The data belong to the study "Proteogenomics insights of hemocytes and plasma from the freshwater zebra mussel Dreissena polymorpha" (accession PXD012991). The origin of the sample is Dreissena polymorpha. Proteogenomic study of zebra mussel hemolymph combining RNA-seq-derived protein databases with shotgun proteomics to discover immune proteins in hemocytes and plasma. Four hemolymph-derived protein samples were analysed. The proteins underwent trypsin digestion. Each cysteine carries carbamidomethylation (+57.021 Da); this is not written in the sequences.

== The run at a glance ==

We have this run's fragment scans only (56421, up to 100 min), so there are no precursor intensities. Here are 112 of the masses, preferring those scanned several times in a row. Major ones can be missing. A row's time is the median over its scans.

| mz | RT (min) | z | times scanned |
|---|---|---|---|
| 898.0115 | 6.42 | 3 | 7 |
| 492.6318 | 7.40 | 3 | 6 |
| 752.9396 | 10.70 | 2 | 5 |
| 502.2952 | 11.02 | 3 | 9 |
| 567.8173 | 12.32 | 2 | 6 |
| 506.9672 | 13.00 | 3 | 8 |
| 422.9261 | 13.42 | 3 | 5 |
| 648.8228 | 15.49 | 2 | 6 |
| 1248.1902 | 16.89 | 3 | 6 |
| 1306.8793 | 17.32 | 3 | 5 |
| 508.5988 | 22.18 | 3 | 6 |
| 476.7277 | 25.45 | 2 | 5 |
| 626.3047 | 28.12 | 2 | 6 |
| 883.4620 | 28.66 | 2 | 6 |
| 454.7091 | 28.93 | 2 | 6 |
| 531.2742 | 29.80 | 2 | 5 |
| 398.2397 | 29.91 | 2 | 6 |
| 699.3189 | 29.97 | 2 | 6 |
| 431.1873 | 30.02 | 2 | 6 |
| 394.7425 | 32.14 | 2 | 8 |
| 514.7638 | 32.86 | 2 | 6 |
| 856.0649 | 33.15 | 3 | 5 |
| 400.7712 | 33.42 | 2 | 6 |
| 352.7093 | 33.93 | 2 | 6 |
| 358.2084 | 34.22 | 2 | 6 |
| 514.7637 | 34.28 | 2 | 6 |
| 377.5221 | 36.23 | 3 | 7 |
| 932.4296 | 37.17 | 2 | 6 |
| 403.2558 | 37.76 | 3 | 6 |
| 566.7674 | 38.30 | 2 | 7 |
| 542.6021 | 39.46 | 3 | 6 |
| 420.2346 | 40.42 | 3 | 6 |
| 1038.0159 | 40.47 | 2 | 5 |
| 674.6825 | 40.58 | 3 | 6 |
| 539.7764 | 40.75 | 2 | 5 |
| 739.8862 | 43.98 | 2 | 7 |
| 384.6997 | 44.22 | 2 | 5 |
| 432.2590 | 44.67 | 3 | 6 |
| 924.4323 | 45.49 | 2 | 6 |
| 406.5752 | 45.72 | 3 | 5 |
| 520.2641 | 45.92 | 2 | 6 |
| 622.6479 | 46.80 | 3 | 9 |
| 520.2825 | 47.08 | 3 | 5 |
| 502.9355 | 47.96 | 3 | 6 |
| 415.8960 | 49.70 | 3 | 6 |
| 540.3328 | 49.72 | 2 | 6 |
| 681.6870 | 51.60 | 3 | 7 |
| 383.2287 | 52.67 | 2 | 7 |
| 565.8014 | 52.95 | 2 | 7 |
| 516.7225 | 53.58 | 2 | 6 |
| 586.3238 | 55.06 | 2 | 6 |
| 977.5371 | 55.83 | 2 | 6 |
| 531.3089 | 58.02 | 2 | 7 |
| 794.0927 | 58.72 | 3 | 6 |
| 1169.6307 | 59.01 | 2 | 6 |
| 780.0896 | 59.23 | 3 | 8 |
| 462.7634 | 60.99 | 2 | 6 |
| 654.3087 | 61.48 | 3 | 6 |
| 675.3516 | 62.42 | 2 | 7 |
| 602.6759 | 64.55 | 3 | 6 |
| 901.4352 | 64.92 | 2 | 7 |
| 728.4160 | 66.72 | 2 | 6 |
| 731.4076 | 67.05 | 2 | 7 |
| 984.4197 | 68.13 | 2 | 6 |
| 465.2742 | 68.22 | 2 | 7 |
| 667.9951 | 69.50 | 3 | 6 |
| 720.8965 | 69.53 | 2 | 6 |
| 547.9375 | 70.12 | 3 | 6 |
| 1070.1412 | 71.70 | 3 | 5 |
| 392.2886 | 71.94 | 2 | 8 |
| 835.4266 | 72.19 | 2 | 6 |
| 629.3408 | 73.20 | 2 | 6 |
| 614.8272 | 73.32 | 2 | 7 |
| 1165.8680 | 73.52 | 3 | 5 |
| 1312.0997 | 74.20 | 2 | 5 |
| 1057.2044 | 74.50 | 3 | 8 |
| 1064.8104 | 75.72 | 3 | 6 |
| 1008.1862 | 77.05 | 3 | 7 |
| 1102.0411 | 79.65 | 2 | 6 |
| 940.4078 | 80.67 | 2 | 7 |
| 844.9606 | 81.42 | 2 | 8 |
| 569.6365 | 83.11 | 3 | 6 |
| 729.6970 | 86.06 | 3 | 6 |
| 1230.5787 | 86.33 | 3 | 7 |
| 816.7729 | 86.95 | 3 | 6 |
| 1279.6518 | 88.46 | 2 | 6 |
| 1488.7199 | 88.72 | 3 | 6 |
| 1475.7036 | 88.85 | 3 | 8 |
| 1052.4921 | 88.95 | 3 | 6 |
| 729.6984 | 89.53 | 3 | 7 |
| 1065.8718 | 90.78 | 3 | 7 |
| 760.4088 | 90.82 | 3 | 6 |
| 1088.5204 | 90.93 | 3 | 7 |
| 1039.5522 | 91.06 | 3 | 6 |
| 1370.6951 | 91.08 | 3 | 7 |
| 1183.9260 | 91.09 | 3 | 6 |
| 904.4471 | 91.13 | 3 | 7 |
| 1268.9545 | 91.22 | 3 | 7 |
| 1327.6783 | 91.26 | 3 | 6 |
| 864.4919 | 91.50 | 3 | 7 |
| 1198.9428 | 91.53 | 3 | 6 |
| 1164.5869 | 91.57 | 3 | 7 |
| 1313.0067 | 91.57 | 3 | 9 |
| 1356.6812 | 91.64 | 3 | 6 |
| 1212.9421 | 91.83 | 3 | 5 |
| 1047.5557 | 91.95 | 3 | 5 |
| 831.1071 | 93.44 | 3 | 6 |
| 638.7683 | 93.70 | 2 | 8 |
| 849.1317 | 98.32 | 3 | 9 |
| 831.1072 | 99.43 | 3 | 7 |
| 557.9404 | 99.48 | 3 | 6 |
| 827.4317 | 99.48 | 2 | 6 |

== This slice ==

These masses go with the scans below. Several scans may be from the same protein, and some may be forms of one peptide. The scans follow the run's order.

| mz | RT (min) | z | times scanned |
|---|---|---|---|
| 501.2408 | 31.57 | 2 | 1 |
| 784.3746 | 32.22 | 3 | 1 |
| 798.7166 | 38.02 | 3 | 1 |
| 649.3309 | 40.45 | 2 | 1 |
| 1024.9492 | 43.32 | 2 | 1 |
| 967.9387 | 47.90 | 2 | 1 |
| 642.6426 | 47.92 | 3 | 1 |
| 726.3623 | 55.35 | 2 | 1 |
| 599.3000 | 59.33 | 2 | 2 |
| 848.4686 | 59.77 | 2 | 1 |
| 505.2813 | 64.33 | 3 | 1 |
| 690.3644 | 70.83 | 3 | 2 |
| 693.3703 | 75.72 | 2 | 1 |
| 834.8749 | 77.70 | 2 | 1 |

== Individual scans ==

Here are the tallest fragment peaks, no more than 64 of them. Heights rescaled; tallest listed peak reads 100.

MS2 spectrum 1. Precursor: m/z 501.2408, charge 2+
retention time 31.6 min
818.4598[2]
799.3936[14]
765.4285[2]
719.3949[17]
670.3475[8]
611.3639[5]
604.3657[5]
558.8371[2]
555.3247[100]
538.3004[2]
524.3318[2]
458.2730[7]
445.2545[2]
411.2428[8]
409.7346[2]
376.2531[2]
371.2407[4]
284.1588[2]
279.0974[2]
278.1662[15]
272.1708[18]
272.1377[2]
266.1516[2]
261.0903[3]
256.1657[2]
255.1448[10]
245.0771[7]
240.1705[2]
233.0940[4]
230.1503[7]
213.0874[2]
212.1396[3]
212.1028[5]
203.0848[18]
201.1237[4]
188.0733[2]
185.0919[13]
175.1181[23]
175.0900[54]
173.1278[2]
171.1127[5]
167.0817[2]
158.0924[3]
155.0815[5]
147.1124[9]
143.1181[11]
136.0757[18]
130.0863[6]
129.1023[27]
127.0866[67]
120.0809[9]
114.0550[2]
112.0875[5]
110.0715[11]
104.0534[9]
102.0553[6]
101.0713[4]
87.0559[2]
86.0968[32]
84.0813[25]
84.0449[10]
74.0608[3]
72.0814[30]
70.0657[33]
Putative IDs:
1. AMEDPSVPR - near certain
Identified fragments:
70.0657	imm. P
72.0814	imm. V
84.0449	imm. E-H2O
102.0553	imm. E
104.0534	imm. M
112.0875	imm. R-NH3
158.0924	y1-NH3+
167.0817	int(PS-H2O)
175.0900	a2+
175.1181	y1+
185.0919	int(PS)
203.0848	b2+
213.0874	int(DP)
233.0940	int(ME-CO)
245.0771	int(ED)
255.1448	y2-NH3+
261.0903	int(ME)
266.1516	int(PSV-H2O)
272.1708	y2+
278.1662	y5++
284.1588	int(PSV)
371.2407	y3+
458.2730	y4+
538.3004	y5-NH3+
555.3247	y5+
670.3475	y6+
799.3936	y7+

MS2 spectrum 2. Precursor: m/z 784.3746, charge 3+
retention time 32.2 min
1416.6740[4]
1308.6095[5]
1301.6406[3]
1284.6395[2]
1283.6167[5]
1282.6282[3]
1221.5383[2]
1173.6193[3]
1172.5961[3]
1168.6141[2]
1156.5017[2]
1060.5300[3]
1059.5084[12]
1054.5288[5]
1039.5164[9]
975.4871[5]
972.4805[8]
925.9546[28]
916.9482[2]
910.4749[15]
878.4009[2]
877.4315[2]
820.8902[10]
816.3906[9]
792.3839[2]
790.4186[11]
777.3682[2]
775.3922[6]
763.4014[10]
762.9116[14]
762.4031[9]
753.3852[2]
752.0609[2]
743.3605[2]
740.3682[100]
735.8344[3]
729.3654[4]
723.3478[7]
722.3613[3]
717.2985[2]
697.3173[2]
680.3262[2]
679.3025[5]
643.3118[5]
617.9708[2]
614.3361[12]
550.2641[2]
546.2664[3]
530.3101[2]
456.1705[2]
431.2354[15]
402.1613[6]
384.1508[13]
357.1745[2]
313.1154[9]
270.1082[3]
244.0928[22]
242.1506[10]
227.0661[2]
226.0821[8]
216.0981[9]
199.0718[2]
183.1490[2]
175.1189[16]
Putative IDs:
1. NESAVPISHDELSGVSDSSHKR - very likely
Identified fragments:
175.1189	y1+
216.0981	a2+
226.0821	b2-H2O+
227.0661	b2-NH3+
244.0928	b2+
313.1154	b3-H2O+
384.1508	b4-H2O+
402.1613	b4+
550.2641	int(PISHD)
614.3361	y5+
679.3025	int(PISHDE)
729.3654	y6+
777.3682	y14++
816.3906	y7+
820.8902	y15++
877.4315	y16++
916.9482	y17-H2O++
925.9546	y17++
972.4805	y9+
975.4871	y18++
1054.5288	y20++
1059.5084	y10+
1172.5961	y11+
1283.6167	y12-H2O+
1301.6406	y12+
1416.6740	y13+

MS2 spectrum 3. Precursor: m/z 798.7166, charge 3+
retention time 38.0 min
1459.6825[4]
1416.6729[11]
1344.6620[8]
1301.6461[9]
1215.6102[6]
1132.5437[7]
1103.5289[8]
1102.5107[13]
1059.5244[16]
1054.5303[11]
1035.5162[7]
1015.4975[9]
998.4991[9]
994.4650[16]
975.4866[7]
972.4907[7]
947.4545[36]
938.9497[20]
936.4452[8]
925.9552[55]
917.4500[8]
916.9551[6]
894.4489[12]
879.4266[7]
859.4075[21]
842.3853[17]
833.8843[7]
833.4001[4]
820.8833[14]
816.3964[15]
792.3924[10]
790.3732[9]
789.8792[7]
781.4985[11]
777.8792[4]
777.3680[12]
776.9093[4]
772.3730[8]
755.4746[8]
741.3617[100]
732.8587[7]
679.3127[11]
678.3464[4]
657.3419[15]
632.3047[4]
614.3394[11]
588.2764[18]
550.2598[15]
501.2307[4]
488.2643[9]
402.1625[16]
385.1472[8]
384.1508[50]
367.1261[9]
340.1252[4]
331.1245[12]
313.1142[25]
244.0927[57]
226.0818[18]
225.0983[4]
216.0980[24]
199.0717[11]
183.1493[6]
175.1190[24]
Compared with scan 2, the neutral mass is about 43.03 Da heavier. The peaks in common include that scan's b2+, b4+ and y1+. Moved by the same mass: scan 2's y6+ to 772.3730, y7+ to 859.4075, y9+ to 1015.4975, y10+ to 1102.5107, y11+ to 1215.6102.
Putative IDs:
1. NESAVPISHDELSGVSDSSHK[+43.0058]R - toss-up
Identified fragments:
175.1190	y1+
216.0980	a2+
225.0983	int(SH)
226.0818	b2-H2O+
244.0927	b2+
313.1142	b3-H2O+
331.1245	b3+
340.1252	int(SHD)
384.1508	b4-H2O+
402.1625	b4+
501.2307	b5+
550.2598	int(PISHD)
657.3419	y5+
772.3730	y6+
833.8843	y15-NH3++
842.3853	y15++
859.4075	y7+
917.4500	b9-H2O+
938.9497	y17-NH3++
947.4545	y17++
1015.4975	y9+
1102.5107	y10+
1215.6102	y11+
1344.6620	y12+
1459.6825	y13+

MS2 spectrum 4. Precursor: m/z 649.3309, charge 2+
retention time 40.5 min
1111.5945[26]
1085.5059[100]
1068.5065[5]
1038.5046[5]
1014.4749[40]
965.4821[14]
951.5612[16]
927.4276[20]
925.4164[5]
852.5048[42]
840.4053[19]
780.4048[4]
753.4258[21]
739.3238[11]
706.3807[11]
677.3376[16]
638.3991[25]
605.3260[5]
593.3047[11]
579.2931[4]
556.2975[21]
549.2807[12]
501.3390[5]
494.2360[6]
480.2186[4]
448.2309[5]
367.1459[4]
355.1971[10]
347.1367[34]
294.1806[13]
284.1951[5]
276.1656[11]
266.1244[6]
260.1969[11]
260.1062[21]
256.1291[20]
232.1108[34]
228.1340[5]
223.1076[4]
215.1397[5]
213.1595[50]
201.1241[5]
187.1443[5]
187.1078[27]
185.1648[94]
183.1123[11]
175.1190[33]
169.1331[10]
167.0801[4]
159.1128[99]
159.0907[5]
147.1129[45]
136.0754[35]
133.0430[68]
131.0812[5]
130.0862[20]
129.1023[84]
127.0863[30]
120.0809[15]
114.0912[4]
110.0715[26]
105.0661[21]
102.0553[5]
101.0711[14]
Putative IDs:
1. VIASSYQTCLR - near certain
Identified fragments:
101.0711	imm. Q
133.0430	imm. C(cam)
136.0754	imm. Y
175.1190	y1+
185.1648	a2+
213.1595	b2+
284.1951	b3+
448.2309	y3+
549.2807	y4+
677.3376	y5+
840.4053	y6+
927.4276	y7+
1014.4749	y8+
1085.5059	y9+

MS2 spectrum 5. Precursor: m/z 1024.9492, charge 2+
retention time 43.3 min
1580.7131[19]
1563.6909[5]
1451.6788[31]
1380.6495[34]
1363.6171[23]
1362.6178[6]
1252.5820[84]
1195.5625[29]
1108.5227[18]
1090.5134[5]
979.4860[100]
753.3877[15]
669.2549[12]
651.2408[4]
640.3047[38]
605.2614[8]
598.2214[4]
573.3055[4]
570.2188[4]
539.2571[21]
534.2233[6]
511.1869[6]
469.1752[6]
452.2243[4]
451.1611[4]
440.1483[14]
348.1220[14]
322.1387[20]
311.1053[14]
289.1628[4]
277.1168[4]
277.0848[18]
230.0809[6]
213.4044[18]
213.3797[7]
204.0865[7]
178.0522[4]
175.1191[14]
Putative IDs:
1. SAYM[+15.9949]EAQGSEPEITSYNR - near certain
Identified fragments:
175.1191	y1+
277.0848	int(M[+15.9949]E)
289.1628	y2+
311.1053	int(YM[+15.9949])
322.1387	b3+
348.1220	int(M[+15.9949]EA)
440.1483	int(YM[+15.9949]E)
451.1611	b4-H2O+
452.2243	y3+
469.1752	b4+
511.1869	int(AYM[+15.9949]E)
534.2233	b5-CH4SO+
539.2571	y4+
570.2188	a5+
598.2214	b5+
640.3047	y5+
651.2408	b6-H2O+
669.2549	b6+
753.3877	y6+
979.4860	y8+
1090.5134	y9-H2O+
1108.5227	y9+
1195.5625	y10+
1252.5820	y11+
1362.6178	y12-H2O+
1363.6171	y12-NH3+
1380.6495	y12+
1451.6788	y13+
1563.6909	y14-NH3+
1580.7131	y14+

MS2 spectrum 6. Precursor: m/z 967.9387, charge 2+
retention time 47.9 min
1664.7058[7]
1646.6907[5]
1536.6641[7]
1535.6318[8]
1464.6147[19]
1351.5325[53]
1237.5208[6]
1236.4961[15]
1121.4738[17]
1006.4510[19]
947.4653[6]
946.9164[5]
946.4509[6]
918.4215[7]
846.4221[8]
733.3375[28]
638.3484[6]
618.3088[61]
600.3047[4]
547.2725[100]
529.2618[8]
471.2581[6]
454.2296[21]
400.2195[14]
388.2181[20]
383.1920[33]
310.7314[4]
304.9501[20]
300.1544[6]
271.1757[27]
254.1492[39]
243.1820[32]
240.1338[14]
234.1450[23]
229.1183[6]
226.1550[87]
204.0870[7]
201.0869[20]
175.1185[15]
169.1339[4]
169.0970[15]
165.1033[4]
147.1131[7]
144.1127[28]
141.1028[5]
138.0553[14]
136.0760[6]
Putative IDs:
1. K[+43.0058]VEAIDDDCLDAPSESK - very likely
2. [+43.0058]-KVEAIDDDCLDAPSESK - long shot
Identified fragments (best match):
141.1028	int(AP-CO)
144.1127	a1+
147.1131	y1+
169.0970	int(AP)
201.0869	int(EA)
229.1183	int(VE)
234.1450	y2+
243.1820	a2+
254.1492	b2-NH3+
271.1757	b2+
300.1544	int(VEA)
383.1920	b3-NH3+
400.2195	b3+
454.2296	b4-NH3+
471.2581	b4+
529.2618	y5-H2O+
547.2725	y5+
600.3047	y6-H2O+
618.3088	y6+
733.3375	y7+
846.4221	y8+
1006.4510	y9+
1121.4738	y10+
1236.4961	y11+
1351.5325	y12+
1464.6147	y13+
1646.6907	y15-H2O+
1664.7058	y15+

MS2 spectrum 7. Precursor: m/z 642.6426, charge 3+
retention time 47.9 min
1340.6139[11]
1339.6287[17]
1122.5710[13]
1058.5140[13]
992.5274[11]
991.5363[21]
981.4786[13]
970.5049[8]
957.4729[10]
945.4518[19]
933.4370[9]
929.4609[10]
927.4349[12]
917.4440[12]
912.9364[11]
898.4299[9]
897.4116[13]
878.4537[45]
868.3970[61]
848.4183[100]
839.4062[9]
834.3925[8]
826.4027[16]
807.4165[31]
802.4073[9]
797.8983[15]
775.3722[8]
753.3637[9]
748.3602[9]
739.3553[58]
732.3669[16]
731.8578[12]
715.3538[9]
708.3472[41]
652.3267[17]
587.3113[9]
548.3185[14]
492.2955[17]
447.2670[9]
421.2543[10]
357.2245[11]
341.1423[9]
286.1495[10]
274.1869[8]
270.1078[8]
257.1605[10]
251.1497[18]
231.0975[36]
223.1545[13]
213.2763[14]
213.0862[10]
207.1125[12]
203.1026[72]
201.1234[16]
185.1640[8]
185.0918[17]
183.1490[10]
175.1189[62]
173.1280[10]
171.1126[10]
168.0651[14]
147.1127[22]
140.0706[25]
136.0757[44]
Putative IDs:
1. TETVRPCTIESCAFVR - near certain
Identified fragments:
173.1280	int(TV-CO)
175.1189	y1+
201.1234	int(TV)
203.1026	a2+
213.0862	b2-H2O+
231.0975	b2+
257.1605	y2-NH3+
274.1869	y2+
357.2245	int(TVR)
421.2543	y3+
492.2955	y4+
587.3113	b5+
652.3267	y5+
739.3553	y6+
748.3602	y12++
797.8983	y13++
826.4027	b7-H2O+
839.4062	y14-H2O++
848.4183	y14++
868.3970	y7+
912.9364	y15++
917.4440	a8+
927.4349	b8-H2O+
945.4518	b8+
981.4786	y8+
1058.5140	b9+
1339.6287	y11+

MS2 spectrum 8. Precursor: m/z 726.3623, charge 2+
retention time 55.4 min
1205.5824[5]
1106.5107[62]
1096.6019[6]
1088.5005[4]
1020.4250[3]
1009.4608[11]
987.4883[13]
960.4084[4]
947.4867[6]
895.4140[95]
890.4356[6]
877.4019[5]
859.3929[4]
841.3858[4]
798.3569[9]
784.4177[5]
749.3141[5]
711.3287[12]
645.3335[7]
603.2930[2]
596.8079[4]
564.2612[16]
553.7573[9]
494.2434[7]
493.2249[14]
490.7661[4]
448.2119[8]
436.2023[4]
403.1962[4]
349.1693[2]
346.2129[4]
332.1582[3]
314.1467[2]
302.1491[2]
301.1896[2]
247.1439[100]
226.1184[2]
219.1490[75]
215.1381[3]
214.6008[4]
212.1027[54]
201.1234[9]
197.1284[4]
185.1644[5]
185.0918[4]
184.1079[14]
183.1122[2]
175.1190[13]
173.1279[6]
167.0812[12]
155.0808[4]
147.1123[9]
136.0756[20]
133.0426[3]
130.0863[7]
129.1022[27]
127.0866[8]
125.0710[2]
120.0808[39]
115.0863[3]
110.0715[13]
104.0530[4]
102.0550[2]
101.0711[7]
Putative IDs:
1. VFVPNPSFAGSSDK - near certain
Identified fragments:
120.0808	imm. F
129.1022	y1-H2O+
130.0863	y1-NH3+
147.1123	y1+
167.0812	int(PS-H2O)
184.1079	int(PN-CO)
185.0918	int(PS)
197.1284	int(VP)
212.1027	int(PN)
219.1490	a2+
247.1439	b2+
314.1467	int(PSF-H2O)
332.1582	int(PSF)
346.2129	b3+
349.1693	y3+
403.1962	int(PSFA)
436.2023	y4+
448.2119	y9++
493.2249	y5+
553.7573	y11++
564.2612	y6+
603.2930	y12++
711.3287	y7+
798.3569	y8+
877.4019	y9-H2O+
895.4140	y9+
1009.4608	y10+
1088.5005	y11-H2O+
1106.5107	y11+
1205.5824	y12+

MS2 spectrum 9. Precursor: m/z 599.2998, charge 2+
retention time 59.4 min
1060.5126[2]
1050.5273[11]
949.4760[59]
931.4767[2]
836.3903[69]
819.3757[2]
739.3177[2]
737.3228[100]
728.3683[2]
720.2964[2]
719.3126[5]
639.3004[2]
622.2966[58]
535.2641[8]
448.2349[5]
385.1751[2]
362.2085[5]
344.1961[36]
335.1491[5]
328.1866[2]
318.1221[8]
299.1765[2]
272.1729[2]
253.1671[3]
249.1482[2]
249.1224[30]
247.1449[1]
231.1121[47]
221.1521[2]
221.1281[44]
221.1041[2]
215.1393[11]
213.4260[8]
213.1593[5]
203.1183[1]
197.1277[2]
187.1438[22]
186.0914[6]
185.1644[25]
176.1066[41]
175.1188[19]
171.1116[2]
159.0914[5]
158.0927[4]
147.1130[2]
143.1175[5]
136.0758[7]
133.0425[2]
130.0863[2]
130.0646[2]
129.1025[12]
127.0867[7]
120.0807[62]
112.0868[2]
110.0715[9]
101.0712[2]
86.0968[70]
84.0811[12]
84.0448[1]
Putative IDs:
1. FTLVDSSLCR - near certain
Identified fragments:
86.0968	imm. L/I
112.0868	imm. R-NH3
120.0807	imm. F
133.0425	imm. C(cam)
158.0927	y1-NH3+
175.1188	y1+
185.1644	int(LV-CO)
187.1438	int(TL-CO)
197.1277	int(TL-H2O)
213.1593	int(LV)
215.1393	int(TL)
221.1281	a2+
231.1121	b2-H2O+
249.1224	b2+
318.1221	y2-NH3+
328.1866	int(LVD)
335.1491	y2+
344.1961	b3-H2O+
362.2085	b3+
448.2349	y3+
535.2641	y4+
622.2966	y5+
719.3126	y6-H2O+
720.2964	y6-NH3+
737.3228	y6+
836.3903	y7+
949.4760	y8+
1050.5273	y9+

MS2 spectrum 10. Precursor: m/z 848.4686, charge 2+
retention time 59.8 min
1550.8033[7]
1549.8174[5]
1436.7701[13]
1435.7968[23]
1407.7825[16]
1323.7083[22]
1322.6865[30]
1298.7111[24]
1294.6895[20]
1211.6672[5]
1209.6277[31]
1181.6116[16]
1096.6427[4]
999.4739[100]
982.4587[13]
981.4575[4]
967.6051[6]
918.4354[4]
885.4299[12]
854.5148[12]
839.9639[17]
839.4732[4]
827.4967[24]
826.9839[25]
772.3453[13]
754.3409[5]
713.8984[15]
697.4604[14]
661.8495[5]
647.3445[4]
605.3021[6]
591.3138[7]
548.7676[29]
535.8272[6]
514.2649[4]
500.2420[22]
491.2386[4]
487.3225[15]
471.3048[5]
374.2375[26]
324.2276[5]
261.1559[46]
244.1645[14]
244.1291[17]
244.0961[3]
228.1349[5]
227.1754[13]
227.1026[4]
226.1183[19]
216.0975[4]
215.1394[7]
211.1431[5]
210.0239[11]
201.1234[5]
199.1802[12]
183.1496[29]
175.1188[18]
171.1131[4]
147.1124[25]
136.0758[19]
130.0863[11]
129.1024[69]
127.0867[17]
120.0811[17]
Putative IDs:
1. ELDREELNPILLNK - near certain
Identified fragments:
129.1024	y1-H2O+
130.0863	y1-NH3+
147.1124	y1+
183.1496	int(PI-CO)
199.1802	int(IL-CO)
211.1431	int(PI)
215.1394	a2+
227.1754	int(IL)
228.1349	int(LN)
244.1291	y2-NH3+
261.1559	y2+
324.2276	int(PIL)
374.2375	y3+
487.3225	y4+
491.2386	b8-H2O++
500.2420	b8++
514.2649	b4+
548.7676	b9++
605.3021	b10++
661.8495	b11++
697.4604	y6+
754.3409	b6-H2O+
772.3453	b6+
839.9639	p-NH3++
885.4299	b7+
981.4575	b8-H2O+
982.4587	b8-NH3+
999.4739	b8+
1294.6895	a11+
1322.6865	b11+
1436.7701	y12-NH3+
1549.8174	b13+

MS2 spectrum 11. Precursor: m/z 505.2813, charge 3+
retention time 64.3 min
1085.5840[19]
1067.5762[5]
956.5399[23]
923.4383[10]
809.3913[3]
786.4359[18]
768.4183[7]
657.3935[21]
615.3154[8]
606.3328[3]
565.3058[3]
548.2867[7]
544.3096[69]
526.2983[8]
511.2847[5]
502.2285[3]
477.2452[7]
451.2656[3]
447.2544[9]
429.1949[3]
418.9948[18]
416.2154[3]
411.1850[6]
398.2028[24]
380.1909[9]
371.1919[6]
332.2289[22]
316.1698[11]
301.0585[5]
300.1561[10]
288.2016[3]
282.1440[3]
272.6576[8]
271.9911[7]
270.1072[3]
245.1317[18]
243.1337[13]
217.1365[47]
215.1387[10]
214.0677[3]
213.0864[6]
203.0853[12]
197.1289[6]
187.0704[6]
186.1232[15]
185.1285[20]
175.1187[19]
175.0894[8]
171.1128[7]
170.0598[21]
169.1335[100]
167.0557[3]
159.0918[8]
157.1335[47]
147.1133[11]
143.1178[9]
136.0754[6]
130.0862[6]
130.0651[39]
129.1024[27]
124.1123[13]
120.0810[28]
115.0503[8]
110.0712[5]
Putative IDs:
1. LMAIEGLELPDGKK - near certain
Identified fragments:
129.1024	y1-H2O+
130.0862	y1-NH3+
147.1133	y1+
217.1365	a2+
245.1317	b2+
270.1072	int(PDG)
272.6576	y5++
282.1440	int(IEG-H2O)
300.1561	int(IEG)
316.1698	b3+
332.2289	y3+
371.1919	int(AIEG)
398.2028	int(PDGK)
429.1949	int(EGLE)
447.2544	y4+
526.2983	y5-H2O+
544.3096	y5+
615.3154	b6+
657.3935	y6+
768.4183	y7-H2O+
786.4359	y7+
956.5399	y9+
1067.5762	b10+
1085.5840	y10+

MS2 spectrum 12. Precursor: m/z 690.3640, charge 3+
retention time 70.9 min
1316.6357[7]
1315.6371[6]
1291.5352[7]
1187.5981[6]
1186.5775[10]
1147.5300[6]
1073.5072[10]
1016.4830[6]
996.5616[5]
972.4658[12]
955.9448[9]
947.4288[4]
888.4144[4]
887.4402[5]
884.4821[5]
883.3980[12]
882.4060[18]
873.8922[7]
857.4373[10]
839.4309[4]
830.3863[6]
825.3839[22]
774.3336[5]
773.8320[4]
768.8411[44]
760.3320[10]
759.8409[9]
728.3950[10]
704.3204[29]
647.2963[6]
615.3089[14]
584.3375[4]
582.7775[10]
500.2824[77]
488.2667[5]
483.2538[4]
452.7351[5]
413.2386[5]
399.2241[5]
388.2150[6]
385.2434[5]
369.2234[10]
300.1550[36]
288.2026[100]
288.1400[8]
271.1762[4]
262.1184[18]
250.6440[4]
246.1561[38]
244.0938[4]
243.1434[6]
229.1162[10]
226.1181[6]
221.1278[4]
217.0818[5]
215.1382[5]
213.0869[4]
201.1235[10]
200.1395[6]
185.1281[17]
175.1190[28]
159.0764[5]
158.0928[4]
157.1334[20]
Putative IDs:
1. LADLVNKELTDEIDPDIR - near certain
Identified fragments:
157.1334	a2+
158.0928	y1-NH3+
175.1190	y1+
185.1281	b2+
201.1235	int(DL-CO)
213.0869	int(DP)
215.1382	int(LT)
217.0818	int(TD)
229.1162	int(DL)
243.1434	int(NK)
250.6440	y4++
271.1762	y2-NH3+
288.2026	y2+
300.1550	b3+
385.2434	a4+
399.2241	int(ADLV)
413.2386	b4+
483.2538	y4-NH3+
500.2824	y4+
615.3089	y5+
728.3950	y6+
839.4309	y7-H2O+
857.4373	y7+
972.4658	y8+
996.5616	b9+
1073.5072	y9+
1315.6371	y11+
1316.6357	y11+ 13C

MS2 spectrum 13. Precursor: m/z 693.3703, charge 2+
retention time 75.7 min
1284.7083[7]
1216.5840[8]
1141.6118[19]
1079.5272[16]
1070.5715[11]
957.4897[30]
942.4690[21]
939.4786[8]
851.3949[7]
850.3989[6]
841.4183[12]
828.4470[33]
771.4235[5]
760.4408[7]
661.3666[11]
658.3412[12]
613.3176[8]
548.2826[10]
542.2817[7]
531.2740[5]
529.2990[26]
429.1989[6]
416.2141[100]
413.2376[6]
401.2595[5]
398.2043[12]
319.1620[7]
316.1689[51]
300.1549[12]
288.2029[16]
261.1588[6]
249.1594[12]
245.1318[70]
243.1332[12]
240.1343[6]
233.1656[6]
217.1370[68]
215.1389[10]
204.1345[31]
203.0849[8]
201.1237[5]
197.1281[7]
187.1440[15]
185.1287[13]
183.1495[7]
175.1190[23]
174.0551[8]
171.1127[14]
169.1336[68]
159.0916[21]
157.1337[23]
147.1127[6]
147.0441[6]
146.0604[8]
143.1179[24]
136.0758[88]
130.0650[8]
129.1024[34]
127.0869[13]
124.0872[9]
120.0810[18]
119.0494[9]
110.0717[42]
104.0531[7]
Relative to scan 11, this peptide measures about 128.10 Da lighter. Shared peaks include scan 11's b2+, b3+ and y1+. Shifted by that mass: that scan's y3+ to 204.1345 (y2+ here), y4+ to 319.1620 (y3+ here), y5+ to 416.2141 (y4+ here), y6+ to 529.2990 (y5+ here), y7+ to 658.3412 (y6+ here).
Putative IDs:
1. LMAIEGLELPDGK - near certain
Identified fragments:
104.0531	imm. M
129.1024	y1-H2O+
143.1179	int(GL-CO)
147.1127	y1+
157.1337	int(AI-CO)
171.1127	int(GL)
185.1287	int(AI)
203.0849	int(MA)
204.1345	y2+
215.1389	int(IE-CO)
217.1370	a2+
243.1332	int(IE)
245.1318	b2+
300.1549	int(IEG)
316.1689	b3+
319.1620	y3+
398.2043	y4-H2O+
413.2376	int(IEGL)
416.2141	y4+
429.1989	int(EGLE)
529.2990	y5+
658.3412	y6+
771.4235	y7+
828.4470	y8+
939.4786	y9-H2O+
957.4897	y9+
1070.5715	y10+
1141.6118	y11+

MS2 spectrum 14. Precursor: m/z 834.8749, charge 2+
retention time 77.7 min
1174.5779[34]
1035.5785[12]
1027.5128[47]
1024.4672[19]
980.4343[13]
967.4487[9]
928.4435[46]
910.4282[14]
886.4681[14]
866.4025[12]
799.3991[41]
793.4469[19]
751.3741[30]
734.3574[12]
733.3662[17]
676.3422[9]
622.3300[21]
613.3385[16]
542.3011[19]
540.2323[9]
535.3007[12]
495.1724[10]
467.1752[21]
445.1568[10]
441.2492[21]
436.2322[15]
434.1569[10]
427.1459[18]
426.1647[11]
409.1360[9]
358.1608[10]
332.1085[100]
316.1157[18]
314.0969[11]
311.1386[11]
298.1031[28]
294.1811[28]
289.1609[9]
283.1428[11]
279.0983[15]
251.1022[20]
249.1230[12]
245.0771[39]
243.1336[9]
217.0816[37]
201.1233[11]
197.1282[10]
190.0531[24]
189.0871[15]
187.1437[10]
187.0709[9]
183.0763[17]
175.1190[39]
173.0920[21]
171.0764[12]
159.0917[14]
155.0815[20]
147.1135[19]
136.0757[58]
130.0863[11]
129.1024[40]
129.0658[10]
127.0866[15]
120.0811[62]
Putative IDs:
1. TDDYFVEGEATFFK - near certain
Identified fragments:
120.0811	imm. F
129.1024	y1-H2O+
130.0863	y1-NH3+
136.0757	imm. Y
147.1135	y1+
155.0815	int(AT-H2O)
173.0920	int(AT)
187.0709	int(EG)
189.0871	a2+
217.0816	b2+
249.1230	int(TF)
251.1022	int(DY-CO)
279.0983	int(DY)
283.1428	int(YF-CO)
294.1811	y2+
298.1031	int(EGE-H2O)
311.1386	int(YF)
314.0969	b3-H2O+
316.1157	int(EGE)
332.1085	b3+
426.1647	int(DYF)
441.2492	y3+
467.1752	a4+
495.1724	b4+
542.3011	y4+
613.3385	y5+
799.3991	y7+
910.4282	y8-H2O+
928.4435	y8+
1027.5128	y9+
1174.5779	y10+

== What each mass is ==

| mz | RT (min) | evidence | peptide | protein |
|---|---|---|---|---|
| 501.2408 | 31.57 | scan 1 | AMEDPSVPR | carnitine O-palmitoyltransferase (A0A9D4CFY1) |
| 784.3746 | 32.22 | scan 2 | NESAVPISHDELSGVSDSSHKR | Endonuclease/exonuclease/phosphatase domain-containing protein (A0A9D4D6V4) |
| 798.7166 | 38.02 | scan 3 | NESAVPISHDELSGVSDSSHK[+43.0058]R (uncertain) | Endonuclease/exonuclease/phosphatase domain-containing protein (A0A9D4D6V4), if the peptide is right |
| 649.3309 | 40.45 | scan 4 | VIASSYQTCLR | carnitine O-palmitoyltransferase (A0A9D4CFY1) |
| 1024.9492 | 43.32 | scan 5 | SAYM[+15.9949]EAQGSEPEITSYNR | Endonuclease/exonuclease/phosphatase domain-containing protein (A0A9D4D6V4) |
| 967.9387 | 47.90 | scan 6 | K[+43.0058]VEAIDDDCLDAPSESK (site uncertain) | Endonuclease/exonuclease/phosphatase domain-containing protein (A0A9D4D6V4) |
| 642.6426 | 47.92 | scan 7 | TETVRPCTIESCAFVR | carnitine O-palmitoyltransferase (A0A9D4CFY1) |
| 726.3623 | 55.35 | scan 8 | VFVPNPSFAGSSDK | Endonuclease/exonuclease/phosphatase domain-containing protein (A0A9D4D6V4) |
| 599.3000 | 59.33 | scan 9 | FTLVDSSLCR | Endonuclease/exonuclease/phosphatase domain-containing protein (A0A9D4D6V4) |
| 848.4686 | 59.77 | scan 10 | ELDREELNPILLNK | carnitine O-palmitoyltransferase (A0A9D4CFY1) |
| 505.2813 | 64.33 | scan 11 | LMAIEGLELPDGKK | Endonuclease/exonuclease/phosphatase domain-containing protein (A0A9D4D6V4) |
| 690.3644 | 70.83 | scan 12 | LADLVNKELTDEIDPDIR | Endonuclease/exonuclease/phosphatase domain-containing protein (A0A9D4D6V4) |
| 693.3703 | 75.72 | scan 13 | LMAIEGLELPDGK | Endonuclease/exonuclease/phosphatase domain-containing protein (A0A9D4D6V4) |
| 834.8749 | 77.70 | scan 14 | TDDYFVEGEATFFK | Endonuclease/exonuclease/phosphatase domain-containing protein (A0A9D4D6V4) |

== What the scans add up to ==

- Scans 1, 4, 7 and 10: 4 peptides of carnitine O-palmitoyltransferase (DPMN_049566, A0A9D4CFY1). These scans cover residues 134-147, 375-385 and 448-472 of its 614 residues.
- Scans 2, 5, 6, 8, 9, 11, 12, 13 and 14: 9 peptides of Endonuclease/exonuclease/phosphatase domain-containing protein (DPMN_046475, A0A9D4D6V4). These scans cover residues 600-638, 695-708, 790-803, 807-834, 933-946 and 966-983 of its 1039 residues. Scan 3 may belong here too.